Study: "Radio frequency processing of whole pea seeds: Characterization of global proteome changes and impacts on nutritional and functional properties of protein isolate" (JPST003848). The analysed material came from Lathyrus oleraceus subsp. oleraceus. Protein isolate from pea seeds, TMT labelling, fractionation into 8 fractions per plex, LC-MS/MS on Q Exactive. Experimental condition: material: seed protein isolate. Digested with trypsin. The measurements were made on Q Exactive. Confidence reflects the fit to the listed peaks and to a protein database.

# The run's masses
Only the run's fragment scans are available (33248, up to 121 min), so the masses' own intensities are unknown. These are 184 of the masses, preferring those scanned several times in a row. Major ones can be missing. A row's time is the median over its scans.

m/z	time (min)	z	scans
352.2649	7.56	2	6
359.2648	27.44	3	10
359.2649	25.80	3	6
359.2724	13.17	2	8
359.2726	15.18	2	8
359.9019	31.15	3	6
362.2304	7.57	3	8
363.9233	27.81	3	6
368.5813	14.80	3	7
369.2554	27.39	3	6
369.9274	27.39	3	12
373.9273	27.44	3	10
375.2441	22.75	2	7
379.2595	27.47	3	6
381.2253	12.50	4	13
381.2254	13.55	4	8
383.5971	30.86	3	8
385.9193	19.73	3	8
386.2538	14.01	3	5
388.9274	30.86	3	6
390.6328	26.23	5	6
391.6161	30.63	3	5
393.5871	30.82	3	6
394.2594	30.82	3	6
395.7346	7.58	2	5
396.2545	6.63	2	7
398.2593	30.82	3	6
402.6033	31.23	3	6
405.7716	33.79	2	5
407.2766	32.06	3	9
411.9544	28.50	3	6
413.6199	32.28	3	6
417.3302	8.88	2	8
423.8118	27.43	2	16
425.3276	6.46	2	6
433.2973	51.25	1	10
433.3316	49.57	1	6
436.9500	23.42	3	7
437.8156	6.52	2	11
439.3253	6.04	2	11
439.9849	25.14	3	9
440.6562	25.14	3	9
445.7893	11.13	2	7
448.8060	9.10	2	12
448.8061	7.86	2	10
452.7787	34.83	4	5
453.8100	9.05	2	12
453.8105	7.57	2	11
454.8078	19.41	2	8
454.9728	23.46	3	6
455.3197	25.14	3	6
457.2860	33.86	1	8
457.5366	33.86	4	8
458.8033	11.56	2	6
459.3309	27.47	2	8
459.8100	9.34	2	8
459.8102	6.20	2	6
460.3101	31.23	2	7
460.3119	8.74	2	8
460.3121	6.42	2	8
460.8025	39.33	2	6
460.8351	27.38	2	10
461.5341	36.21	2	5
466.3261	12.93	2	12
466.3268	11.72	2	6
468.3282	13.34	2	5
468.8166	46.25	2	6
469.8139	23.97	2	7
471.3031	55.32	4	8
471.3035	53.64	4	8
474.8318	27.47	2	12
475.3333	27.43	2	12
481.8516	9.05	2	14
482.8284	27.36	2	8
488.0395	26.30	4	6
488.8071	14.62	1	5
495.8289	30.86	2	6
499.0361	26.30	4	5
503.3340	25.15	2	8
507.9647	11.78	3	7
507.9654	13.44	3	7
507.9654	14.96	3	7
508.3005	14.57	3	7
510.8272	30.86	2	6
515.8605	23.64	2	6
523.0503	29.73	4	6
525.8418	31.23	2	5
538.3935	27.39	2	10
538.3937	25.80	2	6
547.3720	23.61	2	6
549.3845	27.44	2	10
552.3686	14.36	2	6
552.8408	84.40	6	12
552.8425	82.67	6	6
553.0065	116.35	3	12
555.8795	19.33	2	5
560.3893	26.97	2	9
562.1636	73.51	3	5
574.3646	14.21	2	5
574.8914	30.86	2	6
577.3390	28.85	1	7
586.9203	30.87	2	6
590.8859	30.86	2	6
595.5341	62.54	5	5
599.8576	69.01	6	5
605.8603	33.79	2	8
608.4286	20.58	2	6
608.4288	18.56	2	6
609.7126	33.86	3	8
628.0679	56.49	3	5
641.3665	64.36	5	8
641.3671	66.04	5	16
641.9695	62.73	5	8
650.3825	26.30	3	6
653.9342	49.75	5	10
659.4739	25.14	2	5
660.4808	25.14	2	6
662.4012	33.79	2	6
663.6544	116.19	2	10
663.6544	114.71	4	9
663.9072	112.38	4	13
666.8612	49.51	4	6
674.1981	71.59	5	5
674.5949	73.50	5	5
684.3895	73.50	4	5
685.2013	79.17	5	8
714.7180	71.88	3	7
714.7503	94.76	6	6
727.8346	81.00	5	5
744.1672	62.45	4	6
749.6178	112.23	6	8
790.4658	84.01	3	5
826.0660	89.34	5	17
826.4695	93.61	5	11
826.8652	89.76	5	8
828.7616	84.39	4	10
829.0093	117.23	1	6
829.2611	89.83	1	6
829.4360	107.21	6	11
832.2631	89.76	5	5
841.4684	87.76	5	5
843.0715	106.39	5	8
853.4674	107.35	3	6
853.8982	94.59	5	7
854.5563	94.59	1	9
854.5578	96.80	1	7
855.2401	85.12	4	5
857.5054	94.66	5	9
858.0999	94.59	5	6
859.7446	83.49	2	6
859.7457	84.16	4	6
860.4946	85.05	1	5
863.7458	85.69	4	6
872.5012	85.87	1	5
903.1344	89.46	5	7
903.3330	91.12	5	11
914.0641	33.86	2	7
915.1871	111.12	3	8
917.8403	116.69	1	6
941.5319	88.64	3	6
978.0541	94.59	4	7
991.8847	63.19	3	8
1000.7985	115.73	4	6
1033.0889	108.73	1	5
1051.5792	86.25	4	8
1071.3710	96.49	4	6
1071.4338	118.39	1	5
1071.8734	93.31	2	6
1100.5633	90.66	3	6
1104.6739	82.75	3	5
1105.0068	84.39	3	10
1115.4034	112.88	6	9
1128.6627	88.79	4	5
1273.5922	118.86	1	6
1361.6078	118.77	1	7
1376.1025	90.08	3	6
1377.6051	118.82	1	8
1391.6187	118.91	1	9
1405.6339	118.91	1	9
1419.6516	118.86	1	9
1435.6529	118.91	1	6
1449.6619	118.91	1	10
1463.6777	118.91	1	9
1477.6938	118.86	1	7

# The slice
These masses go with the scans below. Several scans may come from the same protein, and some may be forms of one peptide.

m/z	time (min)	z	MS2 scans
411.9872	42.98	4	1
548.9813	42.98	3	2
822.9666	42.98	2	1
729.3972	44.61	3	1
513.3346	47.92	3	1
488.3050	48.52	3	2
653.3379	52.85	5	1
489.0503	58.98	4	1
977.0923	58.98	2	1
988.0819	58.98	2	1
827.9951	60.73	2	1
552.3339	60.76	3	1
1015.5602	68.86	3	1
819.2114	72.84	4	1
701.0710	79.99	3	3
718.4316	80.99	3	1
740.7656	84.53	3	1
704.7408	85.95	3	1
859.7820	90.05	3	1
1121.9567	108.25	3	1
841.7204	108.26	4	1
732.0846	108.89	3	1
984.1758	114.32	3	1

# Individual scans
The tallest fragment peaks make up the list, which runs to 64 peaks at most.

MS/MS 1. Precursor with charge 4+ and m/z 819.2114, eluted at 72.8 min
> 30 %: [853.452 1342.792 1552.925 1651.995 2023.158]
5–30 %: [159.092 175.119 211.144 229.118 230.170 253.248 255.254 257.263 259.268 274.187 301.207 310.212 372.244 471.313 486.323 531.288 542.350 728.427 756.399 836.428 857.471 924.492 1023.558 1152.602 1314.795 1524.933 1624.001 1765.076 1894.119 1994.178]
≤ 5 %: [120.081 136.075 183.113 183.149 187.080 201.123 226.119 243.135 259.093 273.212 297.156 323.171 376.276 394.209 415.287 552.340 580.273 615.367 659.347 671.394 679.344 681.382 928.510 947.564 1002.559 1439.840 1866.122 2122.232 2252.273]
Peaks accounted for: 175.119: y1, 274.187: y2, 531.288: y5, 659.347: y6, 756.399: y7, 853.452: y8, 924.492: y9, 1023.558: y10, 1152.602: y11, 301.207: b1, 372.244: b2, 471.313: b3, 542.350: b4, 728.427: b5, 857.471: b6, 928.510: b7, 1342.792: b9, 1439.840: b10, 1552.925: b11, 1651.995: b12, 1765.076: b13, 1894.119: b14, 947.564: b14^2, 2023.158: b15, 2122.232: b16, 836.428: y8-NH3, 273.212: a1, 1314.795: a9, 1524.933: a11, 1624.001: a12, 1866.122: a14, 183.149: internal PL-CO, 201.123: internal EV-CO, 211.144: internal PL, 226.119: internal PQ, 229.118: internal EV, 243.135: internal IE, 259.093: internal EE, 297.156: internal PQA, 310.212: internal PLV, 323.171: internal PPQ, 394.209: internal APPQ, 415.287: internal GK(tmt), 486.323: internal AGK(tmt), 552.340: internal PLVIE, 580.273: internal PPQAGE, 615.367: internal EAGK(tmt), 681.382: internal PLVIEE, 159.092: immonium W, 230.170: intact tag
Best match: (tmt)-AAVAWEAGK(tmt)PLVIEEVEVAPPQAGEVR
Estimated probability: 99%
Runners-up: n/a

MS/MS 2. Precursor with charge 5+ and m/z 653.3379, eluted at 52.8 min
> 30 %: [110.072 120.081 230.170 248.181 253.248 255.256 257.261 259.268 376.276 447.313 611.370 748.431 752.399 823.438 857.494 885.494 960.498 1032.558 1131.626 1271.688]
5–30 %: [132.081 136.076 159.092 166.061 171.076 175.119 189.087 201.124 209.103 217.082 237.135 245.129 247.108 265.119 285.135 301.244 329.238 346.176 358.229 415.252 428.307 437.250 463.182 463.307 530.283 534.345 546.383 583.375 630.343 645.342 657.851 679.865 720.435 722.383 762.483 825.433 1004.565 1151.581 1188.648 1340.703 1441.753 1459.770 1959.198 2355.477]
Peaks accounted for: 376.276: y1, 447.313: y2, 546.383: y3, 752.399: y5, 823.438: y6, 960.498: y7, 530.283: y8^2, 630.343: y10^2, 415.252: b2, 611.370: b4, 748.431: b5, 885.494: b6, 1032.558: b7, 1131.626: b8, 1188.648: b9, 1271.688: b10-H2O, 679.865: b11-H2O^2, 1459.770: b12-H2O, 583.375: a4, 720.435: a5, 857.494: a6, 1004.565: a7, 171.076: internal TS-H2O, 189.087: internal TS, 201.124: internal TV, 209.103: internal HA, 217.082: internal SE, 237.135: internal VH, 247.108: internal YT-H2O, 265.119: internal YT, 285.135: internal HF, 437.250: internal TVVH, 110.072: immonium H, 120.081: immonium F, 136.076: immonium Y, 230.170: intact tag
Best match: [+229.1629]-GQPVHHFVGTSTFSEYTVVHAGC[+45.9877]VAK[+229.1629]
Estimated probability: 90%
Runners-up: n/a

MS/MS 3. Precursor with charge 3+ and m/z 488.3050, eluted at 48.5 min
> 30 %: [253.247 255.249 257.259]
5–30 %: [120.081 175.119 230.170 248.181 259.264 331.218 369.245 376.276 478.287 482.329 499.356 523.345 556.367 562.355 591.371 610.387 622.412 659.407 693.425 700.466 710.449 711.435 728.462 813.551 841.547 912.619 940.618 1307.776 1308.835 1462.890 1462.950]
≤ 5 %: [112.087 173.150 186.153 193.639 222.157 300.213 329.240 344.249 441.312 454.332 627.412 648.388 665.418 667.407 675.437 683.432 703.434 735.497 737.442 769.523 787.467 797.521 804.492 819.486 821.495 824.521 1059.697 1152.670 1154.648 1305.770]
Peaks accounted for: 376.276: y1, 562.355: y2, 659.407: y3, 331.218: b1, 478.287: b2, 591.371: b3, 648.388: b4, 804.492: b5, 787.467: b5-NH3, 1462.890: prec, 112.087: immonium R-NH3, 120.081: immonium F, 230.170: intact tag
Best match: (tmt)-TFLGRPWK(tmt)
Estimated probability: 90%
Runners-up: n/a
Likely co-fragmented peptide: (tmt)-RLQTLVFK(tmt), charge 3, m/z 488.32; its peaks: 499.356: b2, 523.345: y2, 622.412: y3, 627.412: b3, 728.462: b4, 735.497: y4, 841.547: b5, 940.618: b6

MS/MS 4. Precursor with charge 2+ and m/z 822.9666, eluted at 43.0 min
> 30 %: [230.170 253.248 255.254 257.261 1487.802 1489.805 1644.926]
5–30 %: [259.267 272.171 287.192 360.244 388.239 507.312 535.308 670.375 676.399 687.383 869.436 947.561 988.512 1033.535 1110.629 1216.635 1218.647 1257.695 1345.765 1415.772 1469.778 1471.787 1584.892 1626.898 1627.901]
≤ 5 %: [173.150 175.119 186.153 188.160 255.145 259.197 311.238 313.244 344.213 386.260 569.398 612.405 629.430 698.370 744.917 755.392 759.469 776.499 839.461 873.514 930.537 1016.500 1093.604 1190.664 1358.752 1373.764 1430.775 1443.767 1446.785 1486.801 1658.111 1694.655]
Peaks accounted for: 175.119: y1, 272.171: y2, 629.430: y3, 776.499: y4, 947.561: y6, 1110.629: y7, 1257.695: y8, 1358.752: y9, 287.192: b1, 388.239: b2, 535.308: b3, 698.370: b4, 755.392: b5, 869.436: b6, 1016.500: b7, 1373.764: b8, 687.383: b8^2, 255.145: y2-NH3, 612.405: y3-NH3, 759.469: y4-NH3, 873.514: y5-NH3, 930.537: y6-NH3, 1093.604: y7-NH3, 259.197: a1, 360.244: a2, 507.312: a3, 670.375: a4, 988.512: a7, 1345.765: a8, 1644.926: prec, 230.170: intact tag
Best match: (tmt)-GTFYGNFK(tmt)PR
Estimated probability: 99%
Runners-up: n/a

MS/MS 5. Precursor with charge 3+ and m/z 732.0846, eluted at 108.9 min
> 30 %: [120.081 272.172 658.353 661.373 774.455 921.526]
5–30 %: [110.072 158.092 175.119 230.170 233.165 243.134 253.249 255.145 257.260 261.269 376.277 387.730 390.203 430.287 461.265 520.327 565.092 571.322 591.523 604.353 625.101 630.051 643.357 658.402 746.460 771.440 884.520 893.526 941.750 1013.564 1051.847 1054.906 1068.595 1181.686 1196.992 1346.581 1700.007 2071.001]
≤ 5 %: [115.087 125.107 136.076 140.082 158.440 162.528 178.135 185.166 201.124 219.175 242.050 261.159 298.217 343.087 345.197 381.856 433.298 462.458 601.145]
Peaks accounted for: 175.119: y1, 272.172: y2, 571.322: y5, 658.353: y6, 771.440: y7, 884.520: y8, 1013.564: y9, 430.287: b2, 604.353: b4, 661.373: b5, 774.455: b6, 921.526: b7, 1068.595: b8, 1181.686: b9, 158.092: y1-NH3, 255.145: y2-NH3, 643.357: b5-H2O, 746.460: a6, 893.526: a7, 201.124: internal IS, 233.165: internal LF-CO, 243.134: internal LE, 261.159: internal LF, 390.203: internal FLE, 120.081: immonium F, 230.170: intact tag
Best match: (tmt)-SISSGLFFLELLSAVEPR
Estimated probability: 99%
Runners-up: n/a

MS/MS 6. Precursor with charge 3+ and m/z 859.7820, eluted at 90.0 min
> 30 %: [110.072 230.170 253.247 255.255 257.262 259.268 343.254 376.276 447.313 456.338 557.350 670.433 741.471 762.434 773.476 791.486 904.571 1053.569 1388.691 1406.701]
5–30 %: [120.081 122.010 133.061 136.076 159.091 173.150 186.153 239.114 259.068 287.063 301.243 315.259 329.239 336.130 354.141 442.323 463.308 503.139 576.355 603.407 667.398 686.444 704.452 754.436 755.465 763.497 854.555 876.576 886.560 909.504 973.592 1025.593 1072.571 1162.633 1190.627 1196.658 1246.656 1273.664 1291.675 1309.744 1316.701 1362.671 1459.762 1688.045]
Peaks accounted for: 376.276: y1, 447.313: y2, 576.355: y3, 762.434: y4, 909.504: y5, 1072.571: y6, 343.254: b1, 456.338: b2, 603.407: b3, 704.452: b4, 791.486: b5, 904.571: b6, 1053.569: b7, 1190.627: b8, 1291.675: b9, 1406.701: b10, 686.444: b4-H2O, 773.476: b5-H2O, 886.560: b6-H2O, 1273.664: b9-H2O, 1388.691: b10-H2O, 315.259: a1, 763.497: a5, 876.576: a6, 1162.633: a8, 239.114: internal HT, 259.068: internal C[+45.9877]H-CO, 287.063: internal C[+45.9877]H, 336.130: internal HTD-H2O, 354.141: internal HTD, 503.139: internal C[+45.9877]HTD, 110.072: immonium H, 120.081: immonium F, 136.076: immonium Y, 159.091: immonium W, 230.170: intact tag
Best match: [+229.1629]-ILFTSLC[+45.9877]HTDVYFWEAK[+229.1629]
Estimated probability: 90%
Runners-up: n/a

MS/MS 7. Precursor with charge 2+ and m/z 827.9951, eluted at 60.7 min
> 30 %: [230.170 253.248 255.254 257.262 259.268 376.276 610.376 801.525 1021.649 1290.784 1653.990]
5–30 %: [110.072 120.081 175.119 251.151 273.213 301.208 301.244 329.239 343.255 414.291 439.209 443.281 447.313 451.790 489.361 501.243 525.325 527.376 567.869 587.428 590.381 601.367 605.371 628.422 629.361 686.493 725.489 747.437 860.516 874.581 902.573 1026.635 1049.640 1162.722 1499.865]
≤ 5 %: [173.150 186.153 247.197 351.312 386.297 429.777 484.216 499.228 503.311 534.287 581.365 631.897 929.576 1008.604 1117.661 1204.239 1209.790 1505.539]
Peaks accounted for: 376.276: y1, 489.361: y2, 725.489: y4, 929.576: y6, 1026.635: y7, 329.239: b1, 443.281: b2, 629.361: b3, 534.287: b7^2, 301.244: a1, 601.367: a3, 110.072: immonium H, 120.081: immonium F, 230.170: intact tag
Best match: (tmt)-VNWPGFHVLK(tmt)
Estimated probability: 90%
Runners-up: n/a

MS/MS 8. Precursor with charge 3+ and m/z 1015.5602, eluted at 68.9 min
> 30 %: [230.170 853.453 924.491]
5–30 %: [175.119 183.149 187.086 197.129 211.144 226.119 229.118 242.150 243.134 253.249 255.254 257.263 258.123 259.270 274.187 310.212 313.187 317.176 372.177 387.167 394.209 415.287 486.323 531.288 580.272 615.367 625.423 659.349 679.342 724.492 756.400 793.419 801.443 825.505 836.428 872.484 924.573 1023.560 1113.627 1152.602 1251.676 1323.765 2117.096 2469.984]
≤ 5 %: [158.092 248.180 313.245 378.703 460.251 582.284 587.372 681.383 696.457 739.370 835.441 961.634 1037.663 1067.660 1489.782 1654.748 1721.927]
Relative to scan 1, the neutral mass is about 229.16 Da lighter. Recurring here: that scan's y2, y5, y6, y7, y8, y9, y10 and y11. Shifted by that mass: that scan's b3 to 242.150, b4 to 313.187, b9 to 1113.627, b11 to 1323.765.
Peaks accounted for: 175.119: y1, 274.187: y2, 460.251: y4, 531.288: y5, 659.349: y6, 756.400: y7, 378.703: y7^2, 853.453: y8, 924.491: y9, 1023.560: y10, 1152.602: y11, 1251.676: y12, 242.150: b3, 313.187: b4, 1113.627: b9, 1323.765: b11, 158.092: y1-NH3, 739.370: y7-NH3, 835.441: y8-H2O, 836.428: y8-NH3, 183.149: internal PL-CO, 211.144: internal PL, 226.119: internal PQ, 229.118: internal EV, 243.134: internal IE, 258.123: internal AW, 310.212: internal PLV, 372.177: internal IEE, 387.167: internal AWE, 394.209: internal APPQ, 415.287: internal GK(tmt), 486.323: internal AGK(tmt), 580.272: internal PPQAGE, 582.284: internal PQAGEV, 615.367: internal EAGK(tmt), 625.423: internal GK(tmt)PL, 681.383: internal PLVIEE, 230.170: intact tag
Best match: AAVAWEAGK(tmt)PLVIEEVEVAPPQAGEVR
Estimated probability: 99%
Runners-up: n/a

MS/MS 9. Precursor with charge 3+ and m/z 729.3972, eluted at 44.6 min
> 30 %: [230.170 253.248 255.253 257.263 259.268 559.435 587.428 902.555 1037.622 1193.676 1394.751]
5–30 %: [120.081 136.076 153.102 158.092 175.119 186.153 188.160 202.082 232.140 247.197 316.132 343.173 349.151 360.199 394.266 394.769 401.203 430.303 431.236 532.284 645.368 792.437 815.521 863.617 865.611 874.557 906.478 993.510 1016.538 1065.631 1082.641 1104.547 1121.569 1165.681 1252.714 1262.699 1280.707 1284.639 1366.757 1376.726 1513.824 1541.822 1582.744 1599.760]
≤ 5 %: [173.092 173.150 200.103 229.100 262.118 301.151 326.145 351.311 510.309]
Peaks accounted for: 175.119: y1, 232.140: y2, 360.199: y3, 431.236: y4, 532.284: y5, 645.368: y6, 792.437: y7, 906.478: y8, 993.510: y9, 1121.569: y10, 1284.639: y11, 1599.760: y14, 587.428: b1, 815.521: b3, 902.555: b4, 1193.676: b6, 1280.707: b7, 1394.751: b8, 1541.822: b9, 158.092: y1-NH3, 343.173: y3-NH3, 1104.547: y10-NH3, 1582.744: y14-NH3, 1262.699: b7-H2O, 559.435: a1, 874.557: a4, 1165.681: a6, 1252.714: a7, 1366.757: a8, 1513.824: a9, 173.092: internal TA, 200.103: internal AQ, 202.082: internal SN, 229.100: internal PM, 262.118: internal NF, 301.151: internal TAQ, 316.132: internal PMS, 349.151: internal SNF, 120.081: immonium F, 136.076: immonium Y, 230.170: intact tag
Best match: (tmt)-K(tmt)PMSYQSNFITAQGR
Estimated probability: 99%
Runners-up: n/a

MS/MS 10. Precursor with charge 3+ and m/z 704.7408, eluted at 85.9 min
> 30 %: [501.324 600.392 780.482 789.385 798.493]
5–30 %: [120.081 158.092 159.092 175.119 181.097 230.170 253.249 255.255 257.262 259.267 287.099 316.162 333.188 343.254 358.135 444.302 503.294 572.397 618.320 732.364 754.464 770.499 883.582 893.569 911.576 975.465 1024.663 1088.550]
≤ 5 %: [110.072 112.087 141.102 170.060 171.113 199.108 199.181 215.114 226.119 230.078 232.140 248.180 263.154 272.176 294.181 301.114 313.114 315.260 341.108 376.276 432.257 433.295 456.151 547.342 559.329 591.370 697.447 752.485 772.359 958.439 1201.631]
Peaks accounted for: 175.119: y1, 232.140: y2, 333.188: y3, 432.257: y4, 503.294: y5, 618.320: y6, 732.364: y7, 789.385: y8, 975.465: y9, 1088.550: y10, 1201.631: y11, 343.254: b1, 444.302: b2, 501.324: b3, 600.392: b4, 697.447: b5, 798.493: b6, 911.576: b7, 1024.663: b8, 158.092: y1-NH3, 215.114: y2-NH3, 316.162: y3-NH3, 772.359: y8-NH3, 958.439: y9-NH3, 780.482: b6-H2O, 893.569: b7-H2O, 315.260: a1, 572.397: a4, 770.499: a6, 883.582: a7, 171.113: internal AV, 181.097: internal PT-H2O, 199.108: internal PT, 230.078: internal ND, 287.099: internal GND, 301.114: internal NDA, 358.135: internal GNDA, 112.087: immonium R-NH3, 159.092: immonium W, 230.170: intact tag
Best match: (tmt)-LTGVPTLILWGNDAVTGR
Estimated probability: 99%
Runners-up: n/a

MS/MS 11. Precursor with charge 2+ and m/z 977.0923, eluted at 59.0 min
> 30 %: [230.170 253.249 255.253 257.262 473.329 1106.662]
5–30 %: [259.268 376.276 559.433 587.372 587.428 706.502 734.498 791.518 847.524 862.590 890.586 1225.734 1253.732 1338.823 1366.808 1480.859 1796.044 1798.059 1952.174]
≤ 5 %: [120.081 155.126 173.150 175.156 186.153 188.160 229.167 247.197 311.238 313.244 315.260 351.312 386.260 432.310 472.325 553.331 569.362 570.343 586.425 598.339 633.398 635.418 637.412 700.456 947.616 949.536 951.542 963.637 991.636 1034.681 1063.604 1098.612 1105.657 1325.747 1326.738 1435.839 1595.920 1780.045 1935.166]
Peaks accounted for: 376.276: y1, 473.329: y2, 587.372: y3, 700.456: y4, 847.524: y5, 1063.604: y7, 587.428: b1, 734.498: b2, 791.518: b3, 890.586: b4, 991.636: b5, 1106.662: b6, 1253.732: b7, 1366.808: b8, 1480.859: b9, 569.362: y3-H2O, 570.343: y3-NH3, 559.433: a1, 706.502: a2, 862.590: a4, 963.637: a5, 1225.734: a7, 1338.823: a8, 120.081: immonium F, 230.170: intact tag
Best match: (tmt)-K(tmt)FGVTDFINPK(tmt)
Estimated probability: 99%
Runners-up: n/a

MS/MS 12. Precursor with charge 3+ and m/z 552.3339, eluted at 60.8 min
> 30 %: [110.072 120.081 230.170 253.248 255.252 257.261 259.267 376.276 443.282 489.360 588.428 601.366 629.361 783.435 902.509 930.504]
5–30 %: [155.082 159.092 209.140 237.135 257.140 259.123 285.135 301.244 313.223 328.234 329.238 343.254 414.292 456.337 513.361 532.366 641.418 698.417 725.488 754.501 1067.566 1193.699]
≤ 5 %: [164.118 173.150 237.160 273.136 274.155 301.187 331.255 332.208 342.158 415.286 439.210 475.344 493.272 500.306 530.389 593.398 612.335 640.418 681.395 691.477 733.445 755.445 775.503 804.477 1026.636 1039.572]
Same neutral mass as scan 7, at another charge and at about the same time. Shared peaks include that scan's b1, b2, b3, y1, y2, y4 and y7.
Peaks accounted for: 376.276: y1, 489.360: y2, 588.428: y3, 725.488: y4, 1026.636: y7, 329.238: b1, 443.282: b2, 629.361: b3, 783.435: b5, 930.504: b6, 1067.566: b7, 612.335: b3-NH3, 301.244: a1, 415.286: a2, 601.366: a3, 755.445: a5, 902.509: a6, 1039.572: a7, 155.082: internal PG, 209.140: internal HV-CO, 237.135: internal HV, 257.140: internal FH-CO, 285.135: internal FH, 342.158: internal GFH, 439.210: internal PGFH, 110.072: immonium H, 120.081: immonium F, 159.092: immonium W, 230.170: intact tag
Best match: (tmt)-VNWPGFHVLK(tmt)
Estimated probability: 99%
Runners-up: n/a
Likely co-fragmented peptide: (tmt)-LAVQLVAGGSGVK(tmt), charge 3, m/z 553.02; its peaks: 414.292: b2, 475.344: y2, 513.361: b3, 532.366: y3, 641.418: b4, 733.445: y6, 754.501: b5, 804.477: y7

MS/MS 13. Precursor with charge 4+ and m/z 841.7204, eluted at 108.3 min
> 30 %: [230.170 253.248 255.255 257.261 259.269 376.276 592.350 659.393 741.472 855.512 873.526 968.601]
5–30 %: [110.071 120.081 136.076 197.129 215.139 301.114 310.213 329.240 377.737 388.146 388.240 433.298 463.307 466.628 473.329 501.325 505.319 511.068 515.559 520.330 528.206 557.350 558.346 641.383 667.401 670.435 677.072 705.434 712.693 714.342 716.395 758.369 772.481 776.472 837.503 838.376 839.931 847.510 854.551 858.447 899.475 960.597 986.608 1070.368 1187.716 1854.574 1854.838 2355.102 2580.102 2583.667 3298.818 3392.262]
Peaks accounted for: 376.276: y1, 505.319: y2, 592.350: y3, 705.434: y4, 776.472: y5, 847.510: y6, 960.597: y7, 388.240: b2, 501.325: b3, 558.346: b4, 659.393: b5, 772.481: b6, 873.526: b7, 986.608: b8, 641.383: b5-H2O, 855.512: b7-H2O, 968.601: b8-H2O, 473.329: a3, 197.129: internal TL-H2O, 215.139: internal TL, 301.114: internal NDA, 388.146: internal GTND, 230.170: intact tag
Best match: (tmt)-ASLGTLTIMASGTNDALTSVGNVLAALSEK(tmt)
Estimated probability: 90%
Runners-up: n/a

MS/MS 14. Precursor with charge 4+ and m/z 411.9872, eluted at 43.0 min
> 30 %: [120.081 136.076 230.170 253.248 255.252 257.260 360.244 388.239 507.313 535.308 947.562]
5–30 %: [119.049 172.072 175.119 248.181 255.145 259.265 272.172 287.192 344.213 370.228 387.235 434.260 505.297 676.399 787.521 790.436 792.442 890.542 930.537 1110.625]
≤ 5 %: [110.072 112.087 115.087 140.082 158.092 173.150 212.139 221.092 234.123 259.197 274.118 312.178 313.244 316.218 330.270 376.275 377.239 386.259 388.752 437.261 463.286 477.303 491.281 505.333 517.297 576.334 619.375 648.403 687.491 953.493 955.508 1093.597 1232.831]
The same neutral mass as scan 4, at another charge and at about the same time. Shared peaks include that scan's b1, b2, b3, y1, y2, y6 and y7.
Peaks accounted for: 175.119: y1, 272.172: y2, 388.752: y4^2, 890.542: y5, 947.562: y6, 1110.625: y7, 287.192: b1, 388.239: b2, 535.308: b3, 158.092: y1-NH3, 255.145: y2-NH3, 437.261: y5-NH3^2, 930.537: y6-NH3, 1093.597: y7-NH3, 370.228: b2-H2O, 517.297: b3-H2O, 259.197: a1, 360.244: a2, 507.313: a3, 172.072: internal GN, 221.092: internal YG, 505.333: internal FK(tmt), 619.375: internal NFK(tmt), 676.399: internal GNFK(tmt), 112.087: immonium R-NH3, 120.081: immonium F, 136.076: immonium Y, 230.170: intact tag
Best match: (tmt)-GTFYGNFK(tmt)PR
Estimated probability: 99%
Runners-up: n/a

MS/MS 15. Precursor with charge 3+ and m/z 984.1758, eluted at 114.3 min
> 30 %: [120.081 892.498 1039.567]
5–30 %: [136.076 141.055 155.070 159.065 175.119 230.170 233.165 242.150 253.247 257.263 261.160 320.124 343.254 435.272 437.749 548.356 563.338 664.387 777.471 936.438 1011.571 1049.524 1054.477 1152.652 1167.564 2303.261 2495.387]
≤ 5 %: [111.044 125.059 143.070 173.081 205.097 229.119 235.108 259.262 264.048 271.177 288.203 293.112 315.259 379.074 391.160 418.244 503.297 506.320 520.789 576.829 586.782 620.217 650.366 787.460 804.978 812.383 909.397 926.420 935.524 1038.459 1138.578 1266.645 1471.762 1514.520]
Peaks accounted for: 175.119: y1, 288.203: y2, 435.272: y3, 548.356: y4, 812.383: y6, 926.420: y7, 1054.477: y8, 1167.564: y9, 1266.645: y10, 343.254: b1, 506.320: b2, 563.338: b3, 664.387: b4, 777.471: b5, 892.498: b6, 1039.567: b7, 1152.652: b8, 1471.762: b11, 271.177: y2-NH3, 418.244: y3-NH3, 909.397: y7-NH3, 315.259: a1, 1011.571: a7, 205.097: internal FG, 229.119: internal ID, 233.165: internal FI-CO, 242.150: internal LQ, 261.160: internal FI, 264.048: internal NC[+45.9877], 320.124: internal FGD, 379.074: internal NC[+45.9877]D, 391.160: internal FGDA, 120.081: immonium F, 136.076: immonium Y, 230.170: intact tag
Best match: [+229.1629]-IYGTIDFIFGDAAAVLQNC[+45.9877]DIFIR
Estimated probability: 90%
Runners-up: n/a

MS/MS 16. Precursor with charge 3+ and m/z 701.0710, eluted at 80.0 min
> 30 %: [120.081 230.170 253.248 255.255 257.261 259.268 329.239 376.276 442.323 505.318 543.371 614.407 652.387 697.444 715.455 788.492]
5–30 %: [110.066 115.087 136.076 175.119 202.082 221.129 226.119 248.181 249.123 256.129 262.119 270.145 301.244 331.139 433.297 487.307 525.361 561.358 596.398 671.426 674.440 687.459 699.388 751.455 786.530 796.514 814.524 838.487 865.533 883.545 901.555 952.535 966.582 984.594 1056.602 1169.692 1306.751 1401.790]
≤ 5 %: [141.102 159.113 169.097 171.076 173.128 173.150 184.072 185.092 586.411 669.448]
Peaks accounted for: 376.276: y1, 505.318: y2, 652.387: y3, 751.455: y4, 838.487: y5, 952.535: y6, 329.239: b1, 442.323: b2, 543.371: b3, 614.407: b4, 715.455: b5, 814.524: b6, 901.555: b7, 487.307: y2-H2O, 525.361: b3-H2O, 596.398: b4-H2O, 697.444: b5-H2O, 796.514: b6-H2O, 883.545: b7-H2O, 984.594: b8-H2O, 301.244: a1, 586.411: a4, 687.459: a5, 786.530: a6, 184.072: internal NS-H2O, 202.082: internal NS, 221.129: internal TF-CO, 249.123: internal TF, 262.119: internal FN, 120.081: immonium F, 230.170: intact tag
Best match: (tmt)-VLTATVSTFNSVFEK(tmt)
Estimated probability: 99%
Runners-up: n/a

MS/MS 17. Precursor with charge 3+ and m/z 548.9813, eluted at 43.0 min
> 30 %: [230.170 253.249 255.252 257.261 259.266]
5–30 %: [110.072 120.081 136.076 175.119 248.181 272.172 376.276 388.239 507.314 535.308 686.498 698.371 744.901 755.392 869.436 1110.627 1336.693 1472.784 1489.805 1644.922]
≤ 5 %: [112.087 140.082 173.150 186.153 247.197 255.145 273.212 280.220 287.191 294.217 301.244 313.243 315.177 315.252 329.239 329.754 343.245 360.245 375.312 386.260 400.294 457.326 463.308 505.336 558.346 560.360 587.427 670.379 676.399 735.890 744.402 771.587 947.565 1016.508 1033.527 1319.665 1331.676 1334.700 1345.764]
Same neutral mass as scan 14, in a different charge state and at about the same time. The peaks in common include that scan's b1, b2, b3, y1, y2, y6 and y7.
Peaks accounted for: 175.119: y1, 272.172: y2, 947.565: y6, 1110.627: y7, 287.191: b1, 388.239: b2, 535.308: b3, 698.371: b4, 755.392: b5, 869.436: b6, 1016.508: b7, 255.145: y2-NH3, 360.245: a2, 507.314: a3, 670.379: a4, 1644.922: prec, 112.087: immonium R-NH3, 120.081: immonium F, 136.076: immonium Y, 230.170: intact tag
Best match: (tmt)-GTFYGNFK(tmt)PR
Estimated probability: 99%
Runners-up: n/a

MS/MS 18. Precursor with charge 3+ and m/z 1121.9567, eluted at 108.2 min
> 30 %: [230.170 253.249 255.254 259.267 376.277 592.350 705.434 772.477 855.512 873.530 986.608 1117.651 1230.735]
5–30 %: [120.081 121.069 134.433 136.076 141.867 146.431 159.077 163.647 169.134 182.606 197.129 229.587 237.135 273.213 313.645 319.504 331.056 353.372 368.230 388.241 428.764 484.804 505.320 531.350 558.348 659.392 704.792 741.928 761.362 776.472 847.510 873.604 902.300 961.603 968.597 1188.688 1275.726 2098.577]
Same neutral mass as scan 13, at another charge and at about the same time. Shared peaks include scan 13's b7, b8, y1, y2, y3, y4, y5 and y6.
Peaks accounted for: 376.277: y1, 505.320: y2, 592.350: y3, 705.434: y4, 776.472: y5, 847.510: y6, 1230.735: y10, 388.241: b2, 558.348: b4, 659.392: b5, 772.477: b6, 873.530: b7, 986.608: b8, 1117.651: b9, 1188.688: b10, 1275.726: b11, 855.512: b7-H2O, 968.597: b8-H2O, 273.213: a1, 159.077: internal GT, 230.170: intact tag
Best match: (tmt)-ASLGTLTIMASGTNDALTSVGNVLAALSEK(tmt)
Estimated probability: 99%
Runners-up: n/a

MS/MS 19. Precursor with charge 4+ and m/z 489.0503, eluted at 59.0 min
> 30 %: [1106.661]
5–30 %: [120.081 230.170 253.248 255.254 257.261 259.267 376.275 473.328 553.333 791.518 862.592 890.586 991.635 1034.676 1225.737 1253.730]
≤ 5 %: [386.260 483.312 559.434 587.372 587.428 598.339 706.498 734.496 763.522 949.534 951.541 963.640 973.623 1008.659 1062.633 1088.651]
Same neutral mass as scan 11, in a different charge state and at about the same time. Shared peaks include that scan's b3, b4, b5, b6, b7, y1, y2 and y3.
Peaks accounted for: 376.275: y1, 473.328: y2, 587.372: y3, 587.428: b1, 734.496: b2, 791.518: b3, 890.586: b4, 991.635: b5, 1106.661: b6, 1253.730: b7, 973.623: b5-H2O, 1088.651: b6-H2O, 559.434: a1, 706.498: a2, 763.522: a3, 862.592: a4, 963.640: a5, 1225.737: a7, 120.081: immonium F, 230.170: intact tag
Best match: (tmt)-K(tmt)FGVTDFINPK(tmt)
Estimated probability: 99%
Runners-up: n/a

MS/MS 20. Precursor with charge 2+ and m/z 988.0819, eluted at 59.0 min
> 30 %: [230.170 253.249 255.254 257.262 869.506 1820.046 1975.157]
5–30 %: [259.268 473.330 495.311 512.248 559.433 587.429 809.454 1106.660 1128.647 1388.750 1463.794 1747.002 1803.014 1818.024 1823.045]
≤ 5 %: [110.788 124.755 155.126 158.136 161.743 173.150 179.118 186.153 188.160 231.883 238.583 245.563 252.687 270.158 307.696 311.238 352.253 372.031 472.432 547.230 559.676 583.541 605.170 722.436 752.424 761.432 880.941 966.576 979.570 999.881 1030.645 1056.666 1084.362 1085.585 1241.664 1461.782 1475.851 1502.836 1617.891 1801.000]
Peaks accounted for: no assignments
Best match: no reliable match

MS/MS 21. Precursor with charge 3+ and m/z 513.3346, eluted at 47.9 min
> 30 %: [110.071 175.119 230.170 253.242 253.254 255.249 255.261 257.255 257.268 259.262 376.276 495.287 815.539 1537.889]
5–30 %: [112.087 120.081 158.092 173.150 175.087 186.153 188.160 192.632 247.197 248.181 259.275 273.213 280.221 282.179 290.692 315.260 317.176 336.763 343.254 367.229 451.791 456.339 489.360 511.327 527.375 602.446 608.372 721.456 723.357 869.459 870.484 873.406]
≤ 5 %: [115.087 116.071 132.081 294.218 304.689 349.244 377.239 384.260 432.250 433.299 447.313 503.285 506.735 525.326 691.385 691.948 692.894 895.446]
Peaks accounted for: 376.276: y1, 489.360: y2, 602.446: y3, 367.229: b1, 495.287: b2, 608.372: b3, 304.689: b3^2, 721.456: b4, 110.071: immonium H, 230.170: intact tag
Best match: (tmt)-HQILNTLIK(tmt)
Estimated probability: 99%
Runners-up: n/a

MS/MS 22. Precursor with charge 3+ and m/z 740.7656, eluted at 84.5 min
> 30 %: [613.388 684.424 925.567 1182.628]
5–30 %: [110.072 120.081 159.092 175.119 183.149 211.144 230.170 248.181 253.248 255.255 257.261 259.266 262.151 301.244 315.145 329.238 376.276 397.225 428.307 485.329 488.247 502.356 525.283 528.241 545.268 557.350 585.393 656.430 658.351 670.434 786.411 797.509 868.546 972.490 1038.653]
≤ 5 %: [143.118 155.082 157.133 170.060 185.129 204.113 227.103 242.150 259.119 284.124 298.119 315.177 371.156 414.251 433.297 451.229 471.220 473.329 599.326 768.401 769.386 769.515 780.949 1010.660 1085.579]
Peaks accounted for: 175.119: y1, 262.151: y2, 488.247: y4, 545.268: y5, 658.351: y6, 786.411: y7, 972.490: y8, 1085.579: y9, 1182.628: y10, 329.238: b1, 428.307: b2, 485.329: b3, 613.388: b4, 684.424: b5, 797.509: b6, 868.546: b7, 925.567: b8, 1038.653: b9, 471.220: y4-NH3, 528.241: y5-NH3, 768.401: y7-H2O, 769.386: y7-NH3, 301.244: a1, 585.393: a4, 656.430: a5, 769.515: a6, 1010.660: a9, 155.082: internal GP, 157.133: internal AL-CO, 183.149: internal IP-CO, 185.129: internal AL, 211.144: internal IP, 227.103: internal PE, 242.150: internal QL, 284.124: internal GPE, 315.145: internal WQ, 371.156: internal GPES, 397.225: internal PLW, 525.283: internal PLWQ, 159.092: immonium W, 230.170: intact tag
Best match: (tmt)-VVGQALAGIPLWQLGPESR
Estimated probability: 99%
Runners-up: n/a

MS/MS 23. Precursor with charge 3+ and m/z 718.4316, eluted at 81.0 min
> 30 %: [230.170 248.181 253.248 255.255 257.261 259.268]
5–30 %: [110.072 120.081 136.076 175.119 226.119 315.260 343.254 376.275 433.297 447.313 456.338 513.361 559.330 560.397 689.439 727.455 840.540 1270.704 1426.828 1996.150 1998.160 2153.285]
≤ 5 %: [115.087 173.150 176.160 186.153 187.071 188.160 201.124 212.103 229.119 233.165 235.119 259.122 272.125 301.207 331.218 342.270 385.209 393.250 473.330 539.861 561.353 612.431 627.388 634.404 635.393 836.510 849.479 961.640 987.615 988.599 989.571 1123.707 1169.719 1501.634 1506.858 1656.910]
Peaks accounted for: 376.275: y1, 447.313: y2, 560.397: y3, 689.439: y4, 836.510: y5, 1426.828: y10, 849.479: y13^2, 343.254: b1, 456.338: b2, 513.361: b3, 612.431: b4, 727.455: b5, 840.540: b6, 987.615: b7, 315.260: a1, 2153.285: prec, 272.125: internal GVD, 385.209: internal IGVD, 120.081: immonium F, 230.170: intact tag
Best match: (tmt)-IIGVDLFSSRFELAK(tmt)
Estimated probability: 99%
Runners-up: n/a

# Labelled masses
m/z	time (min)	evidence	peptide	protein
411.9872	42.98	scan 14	(tmt)-GTFYGNFK(tmt)PR	a variant or close relative of Alcohol dehydrogenase 1 (P12886)
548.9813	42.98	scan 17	(tmt)-GTFYGNFK(tmt)PR	a variant or close relative of Alcohol dehydrogenase 1 (P12886)
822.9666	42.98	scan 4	(tmt)-GTFYGNFK(tmt)PR	a variant or close relative of Alcohol dehydrogenase 1 (P12886)
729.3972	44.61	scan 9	(tmt)-K(tmt)PMSYQSNFITAQGR	Pectinesterase (A0A9D4VWF3)
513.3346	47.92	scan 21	(tmt)-HQILNTLIK(tmt)	Ketose-bisphosphate aldolase class-II family protein (A0A9D4YKT7)
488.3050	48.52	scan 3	(tmt)-TFLGRPWK(tmt)	Pectinesterase (A0A9D4VWF3)
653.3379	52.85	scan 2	[+229.1629]-GQPVHHFVGTSTFSEYTVVHAGC[+45.9877]VAK[+229.1629]	Alcohol dehydrogenase 1 (P12886)
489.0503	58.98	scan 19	(tmt)-K(tmt)FGVTDFINPK(tmt)	a variant or close relative of Alcohol dehydrogenase 1 (P12886)
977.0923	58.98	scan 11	(tmt)-K(tmt)FGVTDFINPK(tmt)	a variant or close relative of Alcohol dehydrogenase 1 (P12886)
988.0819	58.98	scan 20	no label	-
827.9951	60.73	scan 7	(tmt)-VNWPGFHVLK(tmt)	Pectinesterase (A0A9D4VWF3)
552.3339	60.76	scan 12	(tmt)-VNWPGFHVLK(tmt)	Pectinesterase (A0A9D4VWF3)
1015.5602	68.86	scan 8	AAVAWEAGK(tmt)PLVIEEVEVAPPQAGEVR	Alcohol dehydrogenase 1 (P12886)
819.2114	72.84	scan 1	(tmt)-AAVAWEAGK(tmt)PLVIEEVEVAPPQAGEVR	Alcohol dehydrogenase 1 (P12886)
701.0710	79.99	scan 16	(tmt)-VLTATVSTFNSVFEK(tmt)	Thioredoxin-like protein Clot (A0A9D4WYL1)
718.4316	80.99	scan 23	(tmt)-IIGVDLFSSRFELAK(tmt)	a variant or close relative of Alcohol dehydrogenase 1 (P12886)
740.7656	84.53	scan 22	(tmt)-VVGQALAGIPLWQLGPESR	Ketose-bisphosphate aldolase class-II family protein (A0A9D4YKT7)
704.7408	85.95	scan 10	(tmt)-LTGVPTLILWGNDAVTGR	Thioredoxin-like protein Clot (A0A9D4WYL1)
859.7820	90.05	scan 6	[+229.1629]-ILFTSLC[+45.9877]HTDVYFWEAK[+229.1629]	Alcohol dehydrogenase 1 (P12886)
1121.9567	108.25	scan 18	(tmt)-ASLGTLTIMASGTNDALTSVGNVLAALSEK(tmt)	Ketose-bisphosphate aldolase class-II family protein (A0A9D4YKT7)
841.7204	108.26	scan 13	(tmt)-ASLGTLTIMASGTNDALTSVGNVLAALSEK(tmt)	Ketose-bisphosphate aldolase class-II family protein (A0A9D4YKT7)
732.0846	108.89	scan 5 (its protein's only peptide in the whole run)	(tmt)-SISSGLFFLELLSAVEPR	Fimbrin (A0A9D4Y960) (rests on one peptide)
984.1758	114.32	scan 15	[+229.1629]-IYGTIDFIFGDAAAVLQNC[+45.9877]DIFIR	Pectinesterase (A0A9D4VWF3)

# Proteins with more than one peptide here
- Scans 1, 2, 4, 6, 8, 11, 14, 17, 19 and 23: 6 peptides of Alcohol dehydrogenase 1 (P12886) or of its close relatives.
- Scans 3, 7, 9, 12 and 15: 4 peptides of Pectinesterase (KIW84_076417, A0A9D4VWF3). These scans cover residues 323-361, 392-399 and 450-459 of its 490 residues.
- Scans 10 and 16: 2 peptides of Thioredoxin-like protein Clot (KIW84_055715, A0A9D4WYL1). These scans cover residues 5-19 and 96-113 of its 132 residues.
- Scans 13, 18, 21 and 22: 3 peptides of Ketose-bisphosphate aldolase class-II family protein (KIW84_010804, A0A9D4YKT7). These scans cover residues 236-244, 453-482 and 1049-1067 of its 1377 residues.